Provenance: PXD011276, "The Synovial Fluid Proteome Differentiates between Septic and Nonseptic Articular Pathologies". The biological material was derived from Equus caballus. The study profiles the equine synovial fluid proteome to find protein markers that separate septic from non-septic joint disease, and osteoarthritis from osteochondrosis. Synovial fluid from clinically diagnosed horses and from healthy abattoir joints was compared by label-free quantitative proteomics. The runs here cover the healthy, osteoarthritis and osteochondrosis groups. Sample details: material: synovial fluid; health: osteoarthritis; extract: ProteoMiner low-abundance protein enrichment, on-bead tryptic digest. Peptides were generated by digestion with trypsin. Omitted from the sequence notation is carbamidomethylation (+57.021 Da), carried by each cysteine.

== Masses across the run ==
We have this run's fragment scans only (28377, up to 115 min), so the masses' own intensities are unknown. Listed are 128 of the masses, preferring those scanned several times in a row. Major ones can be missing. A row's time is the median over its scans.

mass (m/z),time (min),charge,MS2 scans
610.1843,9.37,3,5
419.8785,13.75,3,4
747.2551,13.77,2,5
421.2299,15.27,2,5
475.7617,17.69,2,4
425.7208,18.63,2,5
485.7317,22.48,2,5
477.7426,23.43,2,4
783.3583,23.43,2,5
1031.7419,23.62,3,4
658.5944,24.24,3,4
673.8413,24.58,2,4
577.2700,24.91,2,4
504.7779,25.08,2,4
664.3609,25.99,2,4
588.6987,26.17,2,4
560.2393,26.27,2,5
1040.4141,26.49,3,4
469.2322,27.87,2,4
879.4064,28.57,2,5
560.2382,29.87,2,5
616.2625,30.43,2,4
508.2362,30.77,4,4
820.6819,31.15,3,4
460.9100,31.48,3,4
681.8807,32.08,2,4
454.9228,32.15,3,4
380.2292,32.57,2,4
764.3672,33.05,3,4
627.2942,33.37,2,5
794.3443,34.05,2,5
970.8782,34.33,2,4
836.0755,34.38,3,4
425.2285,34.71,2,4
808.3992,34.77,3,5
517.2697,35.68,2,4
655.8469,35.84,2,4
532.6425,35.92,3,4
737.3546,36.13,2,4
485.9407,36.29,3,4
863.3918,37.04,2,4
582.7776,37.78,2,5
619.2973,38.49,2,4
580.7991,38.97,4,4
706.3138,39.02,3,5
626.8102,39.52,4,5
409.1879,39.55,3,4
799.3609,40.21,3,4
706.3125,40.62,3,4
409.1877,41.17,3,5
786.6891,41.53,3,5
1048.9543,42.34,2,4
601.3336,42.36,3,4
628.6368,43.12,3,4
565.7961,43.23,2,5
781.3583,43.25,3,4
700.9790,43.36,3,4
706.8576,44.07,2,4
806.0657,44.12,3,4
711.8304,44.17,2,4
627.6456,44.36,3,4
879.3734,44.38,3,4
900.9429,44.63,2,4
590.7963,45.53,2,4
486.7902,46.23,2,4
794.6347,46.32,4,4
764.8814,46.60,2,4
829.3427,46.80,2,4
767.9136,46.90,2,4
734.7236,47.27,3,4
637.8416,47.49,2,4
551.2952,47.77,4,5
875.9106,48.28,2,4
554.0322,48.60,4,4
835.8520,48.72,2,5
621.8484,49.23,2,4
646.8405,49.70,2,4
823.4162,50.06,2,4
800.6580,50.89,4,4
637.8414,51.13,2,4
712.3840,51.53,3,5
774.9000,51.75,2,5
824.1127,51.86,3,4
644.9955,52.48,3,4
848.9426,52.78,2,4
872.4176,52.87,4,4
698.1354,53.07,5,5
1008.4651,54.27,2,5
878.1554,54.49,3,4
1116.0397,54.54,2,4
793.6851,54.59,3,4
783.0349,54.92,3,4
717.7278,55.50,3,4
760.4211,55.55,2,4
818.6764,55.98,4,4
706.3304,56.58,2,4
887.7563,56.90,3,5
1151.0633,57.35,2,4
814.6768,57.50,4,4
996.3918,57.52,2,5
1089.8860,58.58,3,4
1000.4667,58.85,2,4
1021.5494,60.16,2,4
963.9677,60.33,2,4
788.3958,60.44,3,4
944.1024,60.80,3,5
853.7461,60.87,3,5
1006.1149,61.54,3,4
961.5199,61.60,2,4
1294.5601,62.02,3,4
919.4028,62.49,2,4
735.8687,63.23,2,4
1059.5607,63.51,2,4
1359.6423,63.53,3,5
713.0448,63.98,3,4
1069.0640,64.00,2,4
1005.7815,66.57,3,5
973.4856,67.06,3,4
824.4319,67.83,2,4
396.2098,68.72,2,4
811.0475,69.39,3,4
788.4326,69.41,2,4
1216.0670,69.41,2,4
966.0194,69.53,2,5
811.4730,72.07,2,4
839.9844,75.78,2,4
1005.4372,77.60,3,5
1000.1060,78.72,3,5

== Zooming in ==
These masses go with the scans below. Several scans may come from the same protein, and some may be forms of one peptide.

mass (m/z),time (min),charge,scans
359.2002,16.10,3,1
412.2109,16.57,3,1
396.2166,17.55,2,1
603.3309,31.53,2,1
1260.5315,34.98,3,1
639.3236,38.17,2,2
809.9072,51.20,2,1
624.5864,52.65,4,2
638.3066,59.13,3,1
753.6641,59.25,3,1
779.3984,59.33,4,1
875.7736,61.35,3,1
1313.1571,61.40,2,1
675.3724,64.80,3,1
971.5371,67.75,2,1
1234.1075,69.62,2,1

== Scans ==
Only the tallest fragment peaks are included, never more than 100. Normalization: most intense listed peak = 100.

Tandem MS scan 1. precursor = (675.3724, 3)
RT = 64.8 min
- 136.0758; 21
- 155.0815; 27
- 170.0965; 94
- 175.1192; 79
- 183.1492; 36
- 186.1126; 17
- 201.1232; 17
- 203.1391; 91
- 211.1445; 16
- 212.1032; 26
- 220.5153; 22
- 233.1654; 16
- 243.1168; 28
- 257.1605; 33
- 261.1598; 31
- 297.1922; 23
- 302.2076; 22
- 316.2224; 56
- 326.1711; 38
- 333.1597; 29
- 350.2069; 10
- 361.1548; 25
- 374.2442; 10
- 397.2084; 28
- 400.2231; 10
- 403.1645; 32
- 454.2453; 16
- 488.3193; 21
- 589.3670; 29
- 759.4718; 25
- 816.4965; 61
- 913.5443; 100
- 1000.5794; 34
Annotation:
internal-PG: 155.0815
y1: 175.1192
a2: 183.1492
internal-LS: 201.1232
b2: 211.1445
internal-PGG: 212.1032
b3: 326.1711
b4: 397.2084
y4: 488.3193
y5: 589.3670
y7: 759.4718
y8: 816.4965
y9: 913.5443
y10: 1000.5794
Peptide call: PLDALGSEGALSPGGLTSLLR [99%]
From: C4a anaphylatoxin (LOC100059239, A0A9L0R7H5)

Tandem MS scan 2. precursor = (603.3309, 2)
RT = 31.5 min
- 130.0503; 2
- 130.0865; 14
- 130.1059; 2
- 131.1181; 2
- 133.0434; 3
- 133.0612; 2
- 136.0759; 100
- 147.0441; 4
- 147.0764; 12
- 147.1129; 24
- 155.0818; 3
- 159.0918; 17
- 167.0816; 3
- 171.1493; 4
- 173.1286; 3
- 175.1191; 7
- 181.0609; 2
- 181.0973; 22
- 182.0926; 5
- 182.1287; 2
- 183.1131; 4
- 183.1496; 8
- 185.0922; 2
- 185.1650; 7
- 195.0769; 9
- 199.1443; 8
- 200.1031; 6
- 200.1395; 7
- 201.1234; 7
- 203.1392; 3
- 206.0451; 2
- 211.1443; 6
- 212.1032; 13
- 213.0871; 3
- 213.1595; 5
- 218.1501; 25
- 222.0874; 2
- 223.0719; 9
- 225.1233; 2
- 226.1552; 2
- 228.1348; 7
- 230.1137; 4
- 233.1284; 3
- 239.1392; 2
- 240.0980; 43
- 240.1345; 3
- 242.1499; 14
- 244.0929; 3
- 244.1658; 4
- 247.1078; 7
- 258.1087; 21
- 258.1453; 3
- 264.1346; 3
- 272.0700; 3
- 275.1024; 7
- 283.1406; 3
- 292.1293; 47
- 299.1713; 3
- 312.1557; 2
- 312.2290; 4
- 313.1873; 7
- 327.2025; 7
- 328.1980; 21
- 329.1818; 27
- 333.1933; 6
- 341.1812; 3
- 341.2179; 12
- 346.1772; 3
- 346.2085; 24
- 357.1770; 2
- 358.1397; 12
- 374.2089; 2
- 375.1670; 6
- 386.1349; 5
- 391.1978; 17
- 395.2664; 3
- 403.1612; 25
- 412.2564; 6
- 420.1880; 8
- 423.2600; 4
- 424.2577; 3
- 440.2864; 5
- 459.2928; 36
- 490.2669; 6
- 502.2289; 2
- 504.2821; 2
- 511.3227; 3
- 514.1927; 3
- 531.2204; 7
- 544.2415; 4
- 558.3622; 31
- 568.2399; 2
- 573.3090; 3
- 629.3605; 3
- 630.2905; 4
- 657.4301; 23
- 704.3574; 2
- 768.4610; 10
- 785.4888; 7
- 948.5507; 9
Annotation:
y1-NH3: 130.0865
imm(Y): 136.0759
y1: 147.1129
internal-VV-CO: 171.1493
internal-VI-CO: 185.1650
internal-VV: 199.1443
internal-QA: 200.1031
y2-H2O: 200.1395
y2-NH3: 201.1234
internal-VI: 213.1595
y2: 218.1501
internal-QV: 228.1348
a2: 230.1137
b2-H2O: 240.0980
internal-IQ: 242.1499
b2: 258.1087
internal-QY-CO: 264.1346
internal-QY: 292.1293
internal-VVI: 312.2290
internal-IQA: 313.1873
internal-QVV: 327.2025
y3-H2O: 328.1980
y3-NH3: 329.1818
internal-VIQ: 341.2179
y3: 346.2085
internal-YQV: 391.1978
b3-H2O: 403.1612
internal-VIQA: 412.2564
internal-QYQ: 420.1880
internal-QVVI: 440.2864
y4: 459.2928
internal-YQVV: 490.2669
b4-H2O: 531.2204
y5: 558.3622
b5-H2O: 630.2905
y6: 657.4301
y7-NH3: 768.4610
y7: 785.4888
y8: 948.5507
Peptide call: EQYQVVIQAK [99%]
From: Cadherin-6 (CDH6, F6X200)

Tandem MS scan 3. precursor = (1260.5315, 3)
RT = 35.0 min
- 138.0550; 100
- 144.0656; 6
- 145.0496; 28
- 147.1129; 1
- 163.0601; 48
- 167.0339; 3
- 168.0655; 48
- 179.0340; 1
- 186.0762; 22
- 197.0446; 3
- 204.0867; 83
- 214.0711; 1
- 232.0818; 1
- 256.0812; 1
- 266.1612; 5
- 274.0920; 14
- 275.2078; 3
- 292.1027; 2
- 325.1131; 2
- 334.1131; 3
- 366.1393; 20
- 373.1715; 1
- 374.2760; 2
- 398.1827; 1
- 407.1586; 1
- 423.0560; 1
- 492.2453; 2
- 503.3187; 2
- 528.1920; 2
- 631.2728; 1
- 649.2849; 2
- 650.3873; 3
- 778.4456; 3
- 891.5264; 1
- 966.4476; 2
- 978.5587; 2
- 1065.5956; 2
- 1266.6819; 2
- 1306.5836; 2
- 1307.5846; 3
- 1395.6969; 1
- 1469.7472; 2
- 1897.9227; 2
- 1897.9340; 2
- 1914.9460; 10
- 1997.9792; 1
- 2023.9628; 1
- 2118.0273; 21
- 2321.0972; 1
Annotation:
HexNAc fragment: 138.0550
HexNAc fragment: 144.0656
y1: 147.1129
HexNAc-2H2O: 168.0655
HexNAc-H2O: 186.0762
HexNAc: 204.0867
y2: 275.2078
HexHexNAc: 366.1393
internal-SDGL: 373.1715
y3: 374.2760
b4: 407.1586
y4: 503.3187
Hex2HexNAc: 528.1920
b6-H2O: 631.2728
b6: 649.2849
y5: 650.3873
y6: 778.4456
y7: 891.5264
y8: 978.5587
y9: 1065.5956
y11: 1266.6819
y12: 1395.6969
Y0: 1914.9460
Y1: 2118.0273
Y2: 2321.0972
Peptide call: FSDGLESNSSIQFEVKK, glycosylated (about 1865 Da of glycan, composition uncertain) [90%]
From: C4a anaphylatoxin (LOC100059239, A0A9L0R7H5)

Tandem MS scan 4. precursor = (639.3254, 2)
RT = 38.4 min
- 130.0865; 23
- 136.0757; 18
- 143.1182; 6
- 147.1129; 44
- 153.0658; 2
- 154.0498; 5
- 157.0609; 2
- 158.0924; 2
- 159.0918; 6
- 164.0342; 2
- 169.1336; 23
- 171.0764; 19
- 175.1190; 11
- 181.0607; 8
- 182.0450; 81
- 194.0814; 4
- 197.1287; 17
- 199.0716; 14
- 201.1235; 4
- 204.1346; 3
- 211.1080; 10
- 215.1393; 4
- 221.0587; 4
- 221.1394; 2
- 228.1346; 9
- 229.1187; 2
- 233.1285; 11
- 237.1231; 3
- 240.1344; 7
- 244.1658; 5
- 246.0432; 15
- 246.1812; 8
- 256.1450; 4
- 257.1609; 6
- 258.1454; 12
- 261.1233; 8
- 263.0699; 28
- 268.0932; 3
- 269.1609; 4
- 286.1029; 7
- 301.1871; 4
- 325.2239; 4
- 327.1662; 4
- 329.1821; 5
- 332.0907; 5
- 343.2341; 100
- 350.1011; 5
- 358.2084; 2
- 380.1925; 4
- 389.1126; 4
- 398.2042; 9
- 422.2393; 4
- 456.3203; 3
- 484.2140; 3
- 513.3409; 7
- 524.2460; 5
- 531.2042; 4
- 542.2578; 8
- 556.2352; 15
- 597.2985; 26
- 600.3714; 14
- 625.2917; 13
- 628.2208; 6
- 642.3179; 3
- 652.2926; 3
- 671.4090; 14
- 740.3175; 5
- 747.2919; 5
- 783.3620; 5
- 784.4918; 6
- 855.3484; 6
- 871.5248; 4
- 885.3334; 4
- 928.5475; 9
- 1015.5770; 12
Annotation:
y1-NH3: 130.0865
y1: 147.1129
b2-CH4SO: 199.0716
internal-GSL-H2O: 240.1344
y2: 246.1812
internal-GSL: 258.1454
b2: 263.0699
b3-CH4SO: 286.1029
y3-H2O: 325.2239
internal-GSLA: 329.1821
b3-H2O: 332.0907
y3: 343.2341
b3: 350.1011
b4-H2O: 389.1126
y4: 456.3203
y5: 513.3409
y6: 600.3714
y7: 671.4090
b8-H2O: 747.2919
y8: 784.4918
y9: 871.5248
y10: 928.5475
y11: 1015.5770
Peptide call: DM[Oxidation]SGSLASGIPVK [99%]
From: C4a anaphylatoxin (LOC100059239, A0A9L0R7H5)

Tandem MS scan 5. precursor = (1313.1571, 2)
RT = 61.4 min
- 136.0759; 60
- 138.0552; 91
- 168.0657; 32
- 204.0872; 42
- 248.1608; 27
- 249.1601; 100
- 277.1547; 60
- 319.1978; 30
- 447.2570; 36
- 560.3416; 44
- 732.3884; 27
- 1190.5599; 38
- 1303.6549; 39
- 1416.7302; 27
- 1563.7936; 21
Annotation:
imm(Y): 136.0759
y2: 248.1608
a2: 249.1601
b2: 277.1547
y3: 319.1978
y4: 447.2570
y5: 560.3416
y7: 732.3884
y11: 1190.5599
y12: 1303.6549
y13: 1416.7302
y14: 1563.7936
Peptide call: YILSGDGAGDLFIINENTGDIQATK [90%]
From: Cadherin-6 (CDH6, F6X200)

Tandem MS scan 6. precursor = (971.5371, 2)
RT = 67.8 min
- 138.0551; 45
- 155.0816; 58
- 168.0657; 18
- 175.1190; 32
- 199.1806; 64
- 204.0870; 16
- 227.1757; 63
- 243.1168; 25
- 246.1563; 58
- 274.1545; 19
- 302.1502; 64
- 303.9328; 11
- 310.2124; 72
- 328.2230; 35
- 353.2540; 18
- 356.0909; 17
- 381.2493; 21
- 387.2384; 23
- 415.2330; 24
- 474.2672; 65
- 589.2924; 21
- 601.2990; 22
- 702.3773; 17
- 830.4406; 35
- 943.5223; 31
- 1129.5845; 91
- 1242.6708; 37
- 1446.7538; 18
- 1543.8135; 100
Annotation:
internal-PG: 155.0816
y1: 175.1190
a2: 199.1806
b2: 227.1757
y2: 246.1563
internal-PGF: 302.1502
b3-H2O: 310.2124
b3: 328.2230
b4-H2O: 381.2493
internal-PGFL: 415.2330
y4: 474.2672
y5: 589.2924
internal-PGFLGE: 601.2990
y6: 702.3773
y7: 830.4406
y8: 943.5223
y10: 1129.5845
y11: 1242.6708
y13: 1446.7538
y14: 1543.8135
Peptide call: ILTAPGFLGEIQLDVEAR [99%]
From: C4a anaphylatoxin (LOC100059239, A0A9L0R7H5)

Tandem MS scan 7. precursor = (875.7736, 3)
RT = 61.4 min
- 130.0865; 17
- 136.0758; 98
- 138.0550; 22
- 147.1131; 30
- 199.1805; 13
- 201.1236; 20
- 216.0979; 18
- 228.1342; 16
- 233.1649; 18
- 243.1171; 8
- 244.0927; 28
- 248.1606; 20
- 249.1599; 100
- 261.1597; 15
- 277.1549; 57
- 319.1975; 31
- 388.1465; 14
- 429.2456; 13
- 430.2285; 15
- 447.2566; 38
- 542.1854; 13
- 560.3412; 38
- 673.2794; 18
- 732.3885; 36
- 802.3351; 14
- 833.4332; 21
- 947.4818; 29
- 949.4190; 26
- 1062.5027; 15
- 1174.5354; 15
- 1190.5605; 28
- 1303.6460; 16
The same neutral mass as scan 5, in a different charge state and at about the same time. Shared peaks include scan 5's b2, y2, y3, y4, y5, y7, y11 and y12.
Annotation:
y1-NH3: 130.0865
imm(Y): 136.0758
y1: 147.1131
internal-LS: 201.1236
internal-NT: 216.0979
internal-IN: 228.1342
internal-LF-CO: 233.1649
internal-NE: 244.0927
y2: 248.1606
a2: 249.1599
internal-LF: 261.1597
b2: 277.1549
y3: 319.1975
internal-NTGD: 388.1465
y4-H2O: 429.2456
y4-NH3: 430.2285
y4: 447.2566
y5: 560.3412
y7: 732.3885
y8: 833.4332
y9: 947.4818
b10: 949.4190
b11: 1062.5027
y11: 1190.5605
y12: 1303.6460
Peptide call: YILSGDGAGDLFIINENTGDIQATK [99%]
From: Cadherin-6 (CDH6, F6X200)

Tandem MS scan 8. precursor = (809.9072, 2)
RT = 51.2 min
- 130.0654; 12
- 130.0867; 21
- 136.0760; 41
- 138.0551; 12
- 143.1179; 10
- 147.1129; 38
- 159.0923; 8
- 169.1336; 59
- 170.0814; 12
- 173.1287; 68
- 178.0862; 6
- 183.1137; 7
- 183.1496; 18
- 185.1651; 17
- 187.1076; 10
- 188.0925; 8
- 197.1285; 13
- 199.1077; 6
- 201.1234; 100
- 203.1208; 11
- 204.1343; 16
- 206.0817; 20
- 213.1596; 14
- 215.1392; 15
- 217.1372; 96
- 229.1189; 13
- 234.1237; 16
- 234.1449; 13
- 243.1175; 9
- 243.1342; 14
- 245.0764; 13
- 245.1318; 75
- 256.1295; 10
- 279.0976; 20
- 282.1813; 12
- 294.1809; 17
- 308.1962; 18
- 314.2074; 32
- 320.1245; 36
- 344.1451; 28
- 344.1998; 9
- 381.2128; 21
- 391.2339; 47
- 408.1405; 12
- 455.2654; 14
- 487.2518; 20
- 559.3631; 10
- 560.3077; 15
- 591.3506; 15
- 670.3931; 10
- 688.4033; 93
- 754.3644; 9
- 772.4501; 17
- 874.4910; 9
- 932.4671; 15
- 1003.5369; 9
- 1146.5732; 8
Annotation:
y1-NH3: 130.0867
y1: 147.1129
a2: 217.1372
y2: 234.1449
b2: 245.1318
internal-PPI: 308.1962
internal-VED: 344.1451
b3: 344.1998
y3: 381.2128
internal-PPIF: 455.2654
y5: 591.3506
y6-H2O: 670.3931
y6: 688.4033
y8: 932.4671
y10: 1146.5732
Peptide call: IMVEDVDEPPIFSK [99%]
From: Cadherin-6 (CDH6, F6X200)

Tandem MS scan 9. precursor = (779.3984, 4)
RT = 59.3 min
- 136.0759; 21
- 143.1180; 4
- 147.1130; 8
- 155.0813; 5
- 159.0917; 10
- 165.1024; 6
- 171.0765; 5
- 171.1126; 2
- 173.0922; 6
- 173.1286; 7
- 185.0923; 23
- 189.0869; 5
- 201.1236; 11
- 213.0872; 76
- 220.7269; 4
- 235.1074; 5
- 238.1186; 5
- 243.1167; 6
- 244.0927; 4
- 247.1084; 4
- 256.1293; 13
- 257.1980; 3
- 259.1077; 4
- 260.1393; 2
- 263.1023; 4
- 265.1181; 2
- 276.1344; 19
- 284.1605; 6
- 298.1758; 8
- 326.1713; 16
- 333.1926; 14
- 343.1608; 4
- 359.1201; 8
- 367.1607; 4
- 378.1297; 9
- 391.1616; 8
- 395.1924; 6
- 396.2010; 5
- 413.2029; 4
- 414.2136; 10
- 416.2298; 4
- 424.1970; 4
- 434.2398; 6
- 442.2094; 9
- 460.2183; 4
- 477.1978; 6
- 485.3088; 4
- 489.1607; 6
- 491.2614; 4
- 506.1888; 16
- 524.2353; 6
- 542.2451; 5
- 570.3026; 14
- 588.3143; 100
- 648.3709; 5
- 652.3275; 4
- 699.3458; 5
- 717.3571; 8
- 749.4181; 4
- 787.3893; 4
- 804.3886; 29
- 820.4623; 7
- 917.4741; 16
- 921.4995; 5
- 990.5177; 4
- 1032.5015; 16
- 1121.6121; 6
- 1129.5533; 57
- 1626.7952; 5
Annotation:
imm(Y): 136.0759
y1: 147.1130
internal-PG: 155.0813
imm(W): 159.0917
internal-TS-H2O: 171.0765
internal-TA: 173.0922
internal-SI-CO: 173.1286
internal-PD-CO: 185.0923
internal-TS: 189.0869
internal-SI: 201.1236
internal-PD: 213.0872
internal-DF-CO: 235.1074
internal-PGT-H2O: 238.1186
internal-QD: 244.0927
internal-YT-H2O: 247.1084
internal-PGT: 256.1293
b2: 257.1980
internal-DF: 263.1023
internal-YT: 265.1181
internal-FQ: 276.1344
internal-IPD: 326.1713
y2: 333.1926
internal-QDD: 359.1201
internal-DDF: 378.1297
internal-FQD: 391.1616
internal-PDIS: 413.2029
y3-H2O: 416.2298
y3: 434.2398
internal-PGTW: 442.2094
internal-DDFV: 477.1978
b4: 485.3088
y4: 491.2614
internal-FQDD: 506.1888
internal-PDISE: 542.2451
y5-H2O: 570.3026
y5: 588.3143
b5: 648.3709
y6-H2O: 699.3458
y6: 717.3571
b6: 749.4181
y7: 804.3886
b7: 820.4623
y8: 917.4741
b8: 921.4995
b9-H2O: 990.5177
y9: 1032.5015
b10: 1121.6121
y10: 1129.5533
b14: 1626.7952
Peptide call: KKEVYTATSIFQDDFVIPDISEPGTWK [99%]
From: C4a anaphylatoxin (LOC100059239, A0A9L0R7H5)

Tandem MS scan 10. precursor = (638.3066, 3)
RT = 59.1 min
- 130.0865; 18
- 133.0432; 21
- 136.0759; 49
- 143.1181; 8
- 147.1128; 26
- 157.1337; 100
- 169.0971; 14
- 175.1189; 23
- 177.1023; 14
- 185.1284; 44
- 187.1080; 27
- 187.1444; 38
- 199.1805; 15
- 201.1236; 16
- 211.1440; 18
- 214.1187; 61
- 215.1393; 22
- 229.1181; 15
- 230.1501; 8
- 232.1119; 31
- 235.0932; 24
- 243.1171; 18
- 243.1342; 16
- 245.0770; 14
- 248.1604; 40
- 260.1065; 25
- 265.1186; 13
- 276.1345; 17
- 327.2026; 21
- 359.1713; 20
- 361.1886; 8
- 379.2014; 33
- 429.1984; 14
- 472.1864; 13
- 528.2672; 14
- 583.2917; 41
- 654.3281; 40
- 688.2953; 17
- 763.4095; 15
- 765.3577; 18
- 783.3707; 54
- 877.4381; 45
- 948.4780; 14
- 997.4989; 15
Annotation:
y1-NH3: 130.0865
imm(C(cam)): 133.0432
y1: 147.1128
a2: 157.1337
b2: 185.1284
internal-TI-CO: 187.1444
internal-VE-CO: 201.1236
internal-TI: 215.1393
internal-VE: 229.1181
y2-H2O: 230.1501
internal-VC-CO: 232.1119
internal-LE: 243.1342
internal-ED: 245.0770
y2: 248.1604
internal-VC: 260.1065
internal-AGF: 276.1345
y3-H2O: 361.1886
y3: 379.2014
b4: 429.1984
b5: 528.2672
y5: 583.2917
y6: 654.3281
b6: 688.2953
y7-H2O: 765.3577
y7: 783.3707
y9: 997.4989
Peptide call: ALEDVCVETIEAGFMTK [99%]
From: isocitrate dehydrogenase (NADP(+)) (IDH1, A0A9L0TM63)

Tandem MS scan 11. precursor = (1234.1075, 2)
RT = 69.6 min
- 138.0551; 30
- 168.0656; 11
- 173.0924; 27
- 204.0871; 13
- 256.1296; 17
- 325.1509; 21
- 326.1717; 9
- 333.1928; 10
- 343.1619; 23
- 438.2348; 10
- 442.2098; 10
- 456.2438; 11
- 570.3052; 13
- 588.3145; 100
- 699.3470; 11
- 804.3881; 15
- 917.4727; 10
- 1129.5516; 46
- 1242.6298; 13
Compared with scan 9, the neutral mass is about 647.36 Da lighter. The peaks in common include that scan's y2, y5, y7, y8 and y10. Shifted by that mass: scan 9's b7 to 173.0924 (b2 here).
Annotation:
b2: 173.0924
b3-H2O: 256.1296
internal-IPD: 326.1717
y2: 333.1928
b4-H2O: 343.1619
internal-PGTW: 442.2098
b5-H2O: 456.2438
y5-H2O: 570.3052
y5: 588.3145
y6-H2O: 699.3470
y7: 804.3881
y8: 917.4727
y10: 1129.5516
y11: 1242.6298
Peptide call: TATSIFQDDFVIPDISEPGTWK [90%]
From: C4a anaphylatoxin (LOC100059239, A0A9L0R7H5)

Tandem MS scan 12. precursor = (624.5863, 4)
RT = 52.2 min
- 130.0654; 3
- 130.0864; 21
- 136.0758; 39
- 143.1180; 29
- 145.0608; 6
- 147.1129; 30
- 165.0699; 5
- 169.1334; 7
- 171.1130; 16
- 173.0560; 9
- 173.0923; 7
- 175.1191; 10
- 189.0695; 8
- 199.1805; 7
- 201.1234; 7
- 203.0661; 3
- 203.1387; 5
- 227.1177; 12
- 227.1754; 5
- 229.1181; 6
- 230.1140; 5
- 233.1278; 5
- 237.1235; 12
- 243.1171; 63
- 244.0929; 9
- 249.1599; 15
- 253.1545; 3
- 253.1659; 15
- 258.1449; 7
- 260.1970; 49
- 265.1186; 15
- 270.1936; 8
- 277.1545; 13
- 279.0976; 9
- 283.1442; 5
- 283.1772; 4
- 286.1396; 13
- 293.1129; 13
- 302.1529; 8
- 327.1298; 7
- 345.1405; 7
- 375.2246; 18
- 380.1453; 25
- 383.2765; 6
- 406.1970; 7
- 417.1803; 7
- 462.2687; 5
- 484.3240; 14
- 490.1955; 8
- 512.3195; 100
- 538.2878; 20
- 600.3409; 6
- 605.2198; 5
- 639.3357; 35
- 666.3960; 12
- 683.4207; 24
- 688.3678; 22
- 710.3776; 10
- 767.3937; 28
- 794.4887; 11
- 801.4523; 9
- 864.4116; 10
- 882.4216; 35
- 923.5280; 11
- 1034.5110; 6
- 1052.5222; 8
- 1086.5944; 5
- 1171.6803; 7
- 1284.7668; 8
Annotation:
y1-NH3: 130.0864
imm(Y): 136.0758
internal-GL-CO: 143.1180
internal-DG-CO: 145.0608
y1: 147.1129
internal-GL: 171.1130
internal-DG: 173.0560
internal-AT: 173.0923
internal-MG: 189.0695
internal-LI-CO: 199.1805
internal-LD-CO: 201.1234
internal-LI: 227.1754
internal-LD: 229.1181
internal-GAT: 230.1140
internal-TY-CO: 237.1235
internal-DGA: 244.0929
internal-YL-CO: 249.1599
b2-NH3: 253.1659
internal-KE: 258.1449
y2: 260.1970
internal-TY: 265.1186
b2: 270.1936
internal-YL: 277.1545
internal-YD: 279.0976
internal-PGK: 283.1772
internal-GLD: 286.1396
internal-EY: 293.1129
internal-IMG: 302.1529
internal-DGAT: 345.1405
y3: 375.2246
internal-TYD: 380.1453
b3: 383.2765
internal-EYL: 406.1970
internal-MGLD: 417.1803
b8++: 462.2687
a4: 484.3240
b4: 512.3195
y4: 538.2878
b10++: 600.3409
y5: 639.3357
b6: 666.3960
internal-PGKEYL: 688.3678
y6: 710.3776
y7: 767.3937
b7: 794.4887
y8-H2O: 864.4116
y8: 882.4216
b8: 923.5280
y10-H2O: 1034.5110
y10: 1052.5222
b9: 1086.5944
Peptide call: LRLEPGKEYLIMGLDGATYDLK [99%]
From: C4a anaphylatoxin (LOC100059239, A0A9L0R7H5)

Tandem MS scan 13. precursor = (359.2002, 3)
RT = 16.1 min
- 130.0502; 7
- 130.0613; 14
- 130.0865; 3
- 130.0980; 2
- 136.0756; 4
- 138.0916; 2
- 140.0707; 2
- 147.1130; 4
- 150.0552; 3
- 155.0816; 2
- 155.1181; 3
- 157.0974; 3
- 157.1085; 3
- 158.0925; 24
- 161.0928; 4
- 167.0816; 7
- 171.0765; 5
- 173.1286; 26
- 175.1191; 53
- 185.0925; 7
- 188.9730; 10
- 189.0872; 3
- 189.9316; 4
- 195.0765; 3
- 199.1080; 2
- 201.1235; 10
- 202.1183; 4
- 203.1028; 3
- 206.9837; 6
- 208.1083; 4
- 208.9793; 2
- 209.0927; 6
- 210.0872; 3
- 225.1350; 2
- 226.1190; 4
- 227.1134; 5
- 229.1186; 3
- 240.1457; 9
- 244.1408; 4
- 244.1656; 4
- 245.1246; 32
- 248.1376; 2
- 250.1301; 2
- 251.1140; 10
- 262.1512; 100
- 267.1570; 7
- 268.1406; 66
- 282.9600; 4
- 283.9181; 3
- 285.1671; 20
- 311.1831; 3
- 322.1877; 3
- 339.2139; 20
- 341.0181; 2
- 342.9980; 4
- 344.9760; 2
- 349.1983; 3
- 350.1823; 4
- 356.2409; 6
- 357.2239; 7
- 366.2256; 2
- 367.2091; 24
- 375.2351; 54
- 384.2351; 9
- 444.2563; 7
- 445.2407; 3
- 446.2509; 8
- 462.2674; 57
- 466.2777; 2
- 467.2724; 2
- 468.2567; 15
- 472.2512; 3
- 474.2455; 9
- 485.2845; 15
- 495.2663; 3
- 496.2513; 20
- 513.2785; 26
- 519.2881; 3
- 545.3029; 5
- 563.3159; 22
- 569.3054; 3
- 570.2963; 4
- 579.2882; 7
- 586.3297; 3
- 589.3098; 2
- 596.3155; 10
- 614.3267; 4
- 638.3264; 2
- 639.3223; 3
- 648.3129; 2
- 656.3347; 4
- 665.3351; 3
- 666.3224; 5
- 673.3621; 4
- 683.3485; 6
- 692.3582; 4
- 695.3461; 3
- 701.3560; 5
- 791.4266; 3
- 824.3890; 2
Annotation:
y1-H2O: 157.1085
y1-NH3: 158.0925
internal-TS-CO: 161.0928
internal-TS-H2O: 171.0765
internal-SI-CO: 173.1286
y1: 175.1191
internal-TS: 189.0872
internal-SI: 201.1235
internal-VE: 229.1186
y2-H2O: 244.1408
y2-NH3: 245.1246
b4-H2O++: 248.1376
y2: 262.1512
b2-H2O: 267.1570
b2-NH3: 268.1406
b2: 285.1671
a3: 356.2409
y3-H2O: 357.2239
b3-H2O: 366.2256
b3-NH3: 367.2091
y3: 375.2351
b3: 384.2351
y4-H2O: 444.2563
y4-NH3: 445.2407
y4: 462.2674
a4: 485.2845
b4-H2O: 495.2663
b4-NH3: 496.2513
b4: 513.2785
y5-H2O: 545.3029
y5: 563.3159
a5: 586.3297
b5-H2O: 596.3155
b5: 614.3267
a6: 673.3621
b6-H2O: 683.3485
y6: 692.3582
b6: 701.3560
y7: 791.4266
Peptide call: QRVETSISR [99%]
From: C4a anaphylatoxin (LOC100059239, A0A9L0R7H5)

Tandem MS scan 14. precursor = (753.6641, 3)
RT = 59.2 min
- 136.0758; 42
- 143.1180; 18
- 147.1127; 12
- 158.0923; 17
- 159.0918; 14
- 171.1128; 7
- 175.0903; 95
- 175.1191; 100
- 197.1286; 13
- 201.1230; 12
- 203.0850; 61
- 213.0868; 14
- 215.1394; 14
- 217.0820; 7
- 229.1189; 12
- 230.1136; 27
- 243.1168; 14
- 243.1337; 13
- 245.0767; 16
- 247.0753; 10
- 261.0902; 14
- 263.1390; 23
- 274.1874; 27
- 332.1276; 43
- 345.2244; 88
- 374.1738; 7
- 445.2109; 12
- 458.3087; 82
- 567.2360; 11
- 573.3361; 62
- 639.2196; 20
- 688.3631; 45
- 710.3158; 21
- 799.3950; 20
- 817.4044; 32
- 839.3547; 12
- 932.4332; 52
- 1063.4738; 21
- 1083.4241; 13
Annotation: no assignments
Peptide call: unassigned

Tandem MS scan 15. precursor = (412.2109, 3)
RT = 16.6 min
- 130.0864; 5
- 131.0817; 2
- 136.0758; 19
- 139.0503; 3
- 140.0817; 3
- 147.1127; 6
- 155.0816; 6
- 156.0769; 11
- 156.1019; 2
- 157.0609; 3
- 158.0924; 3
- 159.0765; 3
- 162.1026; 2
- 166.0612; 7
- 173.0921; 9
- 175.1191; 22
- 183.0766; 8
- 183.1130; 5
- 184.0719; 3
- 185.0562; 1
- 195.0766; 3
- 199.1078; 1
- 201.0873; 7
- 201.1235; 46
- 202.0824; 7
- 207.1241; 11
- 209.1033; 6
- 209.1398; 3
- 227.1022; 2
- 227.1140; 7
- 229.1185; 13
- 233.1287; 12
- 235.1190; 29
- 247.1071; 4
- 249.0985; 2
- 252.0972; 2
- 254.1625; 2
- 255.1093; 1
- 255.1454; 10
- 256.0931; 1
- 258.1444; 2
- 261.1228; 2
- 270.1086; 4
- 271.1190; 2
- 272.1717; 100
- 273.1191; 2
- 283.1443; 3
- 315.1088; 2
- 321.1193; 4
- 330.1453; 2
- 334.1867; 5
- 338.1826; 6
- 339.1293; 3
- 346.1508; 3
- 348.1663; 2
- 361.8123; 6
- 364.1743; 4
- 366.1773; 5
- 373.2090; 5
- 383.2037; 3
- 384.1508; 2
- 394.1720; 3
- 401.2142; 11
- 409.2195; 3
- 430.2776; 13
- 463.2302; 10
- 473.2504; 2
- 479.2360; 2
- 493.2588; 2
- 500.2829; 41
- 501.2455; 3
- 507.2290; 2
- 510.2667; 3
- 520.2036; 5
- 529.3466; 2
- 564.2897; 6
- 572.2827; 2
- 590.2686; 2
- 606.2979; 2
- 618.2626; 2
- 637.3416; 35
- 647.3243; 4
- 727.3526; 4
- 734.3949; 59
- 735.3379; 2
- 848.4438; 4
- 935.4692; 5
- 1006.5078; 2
Annotation:
internal-AS-CO: 131.0817
y1-NH3: 158.0924
internal-AS: 159.0765
internal-EA-CO: 173.0921
y1: 175.1191
internal-EA-H2O: 183.0766
internal-SN-H2O: 184.0719
internal-EP-CO: 199.1078
internal-EA: 201.0873
a2: 201.1235
internal-SN: 202.0824
internal-PH-CO: 207.1241
internal-EP: 227.1022
b2: 229.1185
internal-PH: 235.1190
y2-H2O: 254.1625
internal-ASN-H2O: 255.1093
y2-NH3: 255.1454
y2: 272.1717
internal-ASN: 273.1191
internal-PHV: 334.1867
internal-HVE-H2O: 348.1663
internal-HVE: 366.1773
y3-H2O: 383.2037
y3: 401.2142
internal-PHVE: 463.2302
y4: 500.2829
y5: 637.3416
y6: 734.3949
b7: 735.3379
y7: 848.4438
y8: 935.4692
y9: 1006.5078
Peptide call: VEASNPHVEPR [99%]
From: Cadherin-6 (CDH6, F6X200)

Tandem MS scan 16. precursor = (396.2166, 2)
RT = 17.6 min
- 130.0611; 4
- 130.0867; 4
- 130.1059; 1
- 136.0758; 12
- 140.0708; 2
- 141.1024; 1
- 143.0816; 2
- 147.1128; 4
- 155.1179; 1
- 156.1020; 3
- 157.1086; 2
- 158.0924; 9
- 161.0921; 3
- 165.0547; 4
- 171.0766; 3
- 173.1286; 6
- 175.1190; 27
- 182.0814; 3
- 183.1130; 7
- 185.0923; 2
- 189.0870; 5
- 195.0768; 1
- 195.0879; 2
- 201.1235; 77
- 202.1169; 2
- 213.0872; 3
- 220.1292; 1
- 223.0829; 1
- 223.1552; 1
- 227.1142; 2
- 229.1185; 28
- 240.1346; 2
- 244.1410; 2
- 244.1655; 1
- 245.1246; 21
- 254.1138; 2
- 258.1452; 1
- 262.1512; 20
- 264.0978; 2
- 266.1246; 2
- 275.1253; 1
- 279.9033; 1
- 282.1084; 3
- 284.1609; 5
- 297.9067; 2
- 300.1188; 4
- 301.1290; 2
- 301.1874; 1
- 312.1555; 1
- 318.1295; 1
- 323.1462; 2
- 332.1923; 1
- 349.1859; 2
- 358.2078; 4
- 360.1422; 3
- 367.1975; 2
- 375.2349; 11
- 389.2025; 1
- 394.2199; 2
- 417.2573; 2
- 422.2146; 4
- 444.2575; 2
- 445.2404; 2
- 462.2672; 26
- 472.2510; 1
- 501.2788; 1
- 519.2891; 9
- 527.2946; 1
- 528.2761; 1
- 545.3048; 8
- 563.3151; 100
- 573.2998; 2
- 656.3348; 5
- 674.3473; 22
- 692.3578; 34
Relative to scan 13, the neutral mass is about 284.16 Da lighter. The peaks in common include scan 13's y1, y2, y3, y4, y5 and y6. Shifted by that mass: that scan's b4 to 229.1185 (b2 here).
Annotation:
y1-H2O: 157.1086
y1-NH3: 158.0924
internal-TS-CO: 161.0921
internal-TS-H2O: 171.0766
y1: 175.1190
internal-TS: 189.0870
a2: 201.1235
b2: 229.1185
y2-H2O: 244.1410
y2-NH3: 245.1246
y2: 262.1512
internal-ETS-H2O: 300.1188
b3-H2O: 312.1555
internal-ETS: 318.1295
y3-NH3: 358.2078
y3: 375.2349
internal-TSIS: 389.2025
y4-H2O: 444.2575
y4-NH3: 445.2404
y4: 462.2672
y5-H2O: 545.3048
y5: 563.3151
y6-H2O: 674.3473
y6: 692.3578
Peptide call: VETSISR [99%]
From: C4a anaphylatoxin (LOC100059239, A0A9L0R7H5)

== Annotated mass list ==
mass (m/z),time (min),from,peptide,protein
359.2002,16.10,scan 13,QRVETSISR,C4a anaphylatoxin (A0A9L0R7H5)
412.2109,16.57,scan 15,VEASNPHVEPR,CDH6
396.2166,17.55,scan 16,VETSISR,C4a anaphylatoxin (A0A9L0R7H5)
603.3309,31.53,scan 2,EQYQVVIQAK,CDH6
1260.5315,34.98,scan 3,"FSDGLESNSSIQFEVKK with an N-glycan of about 1865 Da, composition not settled",C4a anaphylatoxin (A0A9L0R7H5)
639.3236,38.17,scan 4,DM[Oxidation]SGSLASGIPVK,C4a anaphylatoxin (A0A9L0R7H5)
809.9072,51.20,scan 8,IMVEDVDEPPIFSK,CDH6
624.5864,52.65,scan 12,LRLEPGKEYLIMGLDGATYDLK,C4a anaphylatoxin (A0A9L0R7H5)
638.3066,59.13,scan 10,ALEDVCVETIEAGFMTK,IDH1
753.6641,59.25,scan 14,not assigned,-
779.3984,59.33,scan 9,KKEVYTATSIFQDDFVIPDISEPGTWK,C4a anaphylatoxin (A0A9L0R7H5)
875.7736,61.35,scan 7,YILSGDGAGDLFIINENTGDIQATK,CDH6
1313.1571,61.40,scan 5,YILSGDGAGDLFIINENTGDIQATK,CDH6
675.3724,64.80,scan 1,PLDALGSEGALSPGGLTSLLR,C4a anaphylatoxin (A0A9L0R7H5)
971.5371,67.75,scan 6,ILTAPGFLGEIQLDVEAR,C4a anaphylatoxin (A0A9L0R7H5)
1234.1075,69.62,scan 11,TATSIFQDDFVIPDISEPGTWK,C4a anaphylatoxin (A0A9L0R7H5)

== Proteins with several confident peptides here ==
- Scans 1, 3, 4, 6, 9, 11, 12, 13 and 16: 9 peptides of C4a anaphylatoxin (LOC100059239, A0A9L0R7H5). These scans cover residues 188-214, 219-235, 252-269, 392-404, 985-1005, 1166-1174 and 1675-1696 of its 1744 residues.
- Scans 2, 5, 7, 8 and 15: 4 peptides of Cadherin-6 (CDH6, F6X200). These scans cover residues 90-114, 230-239, 347-357 and 372-385 of its 790 residues.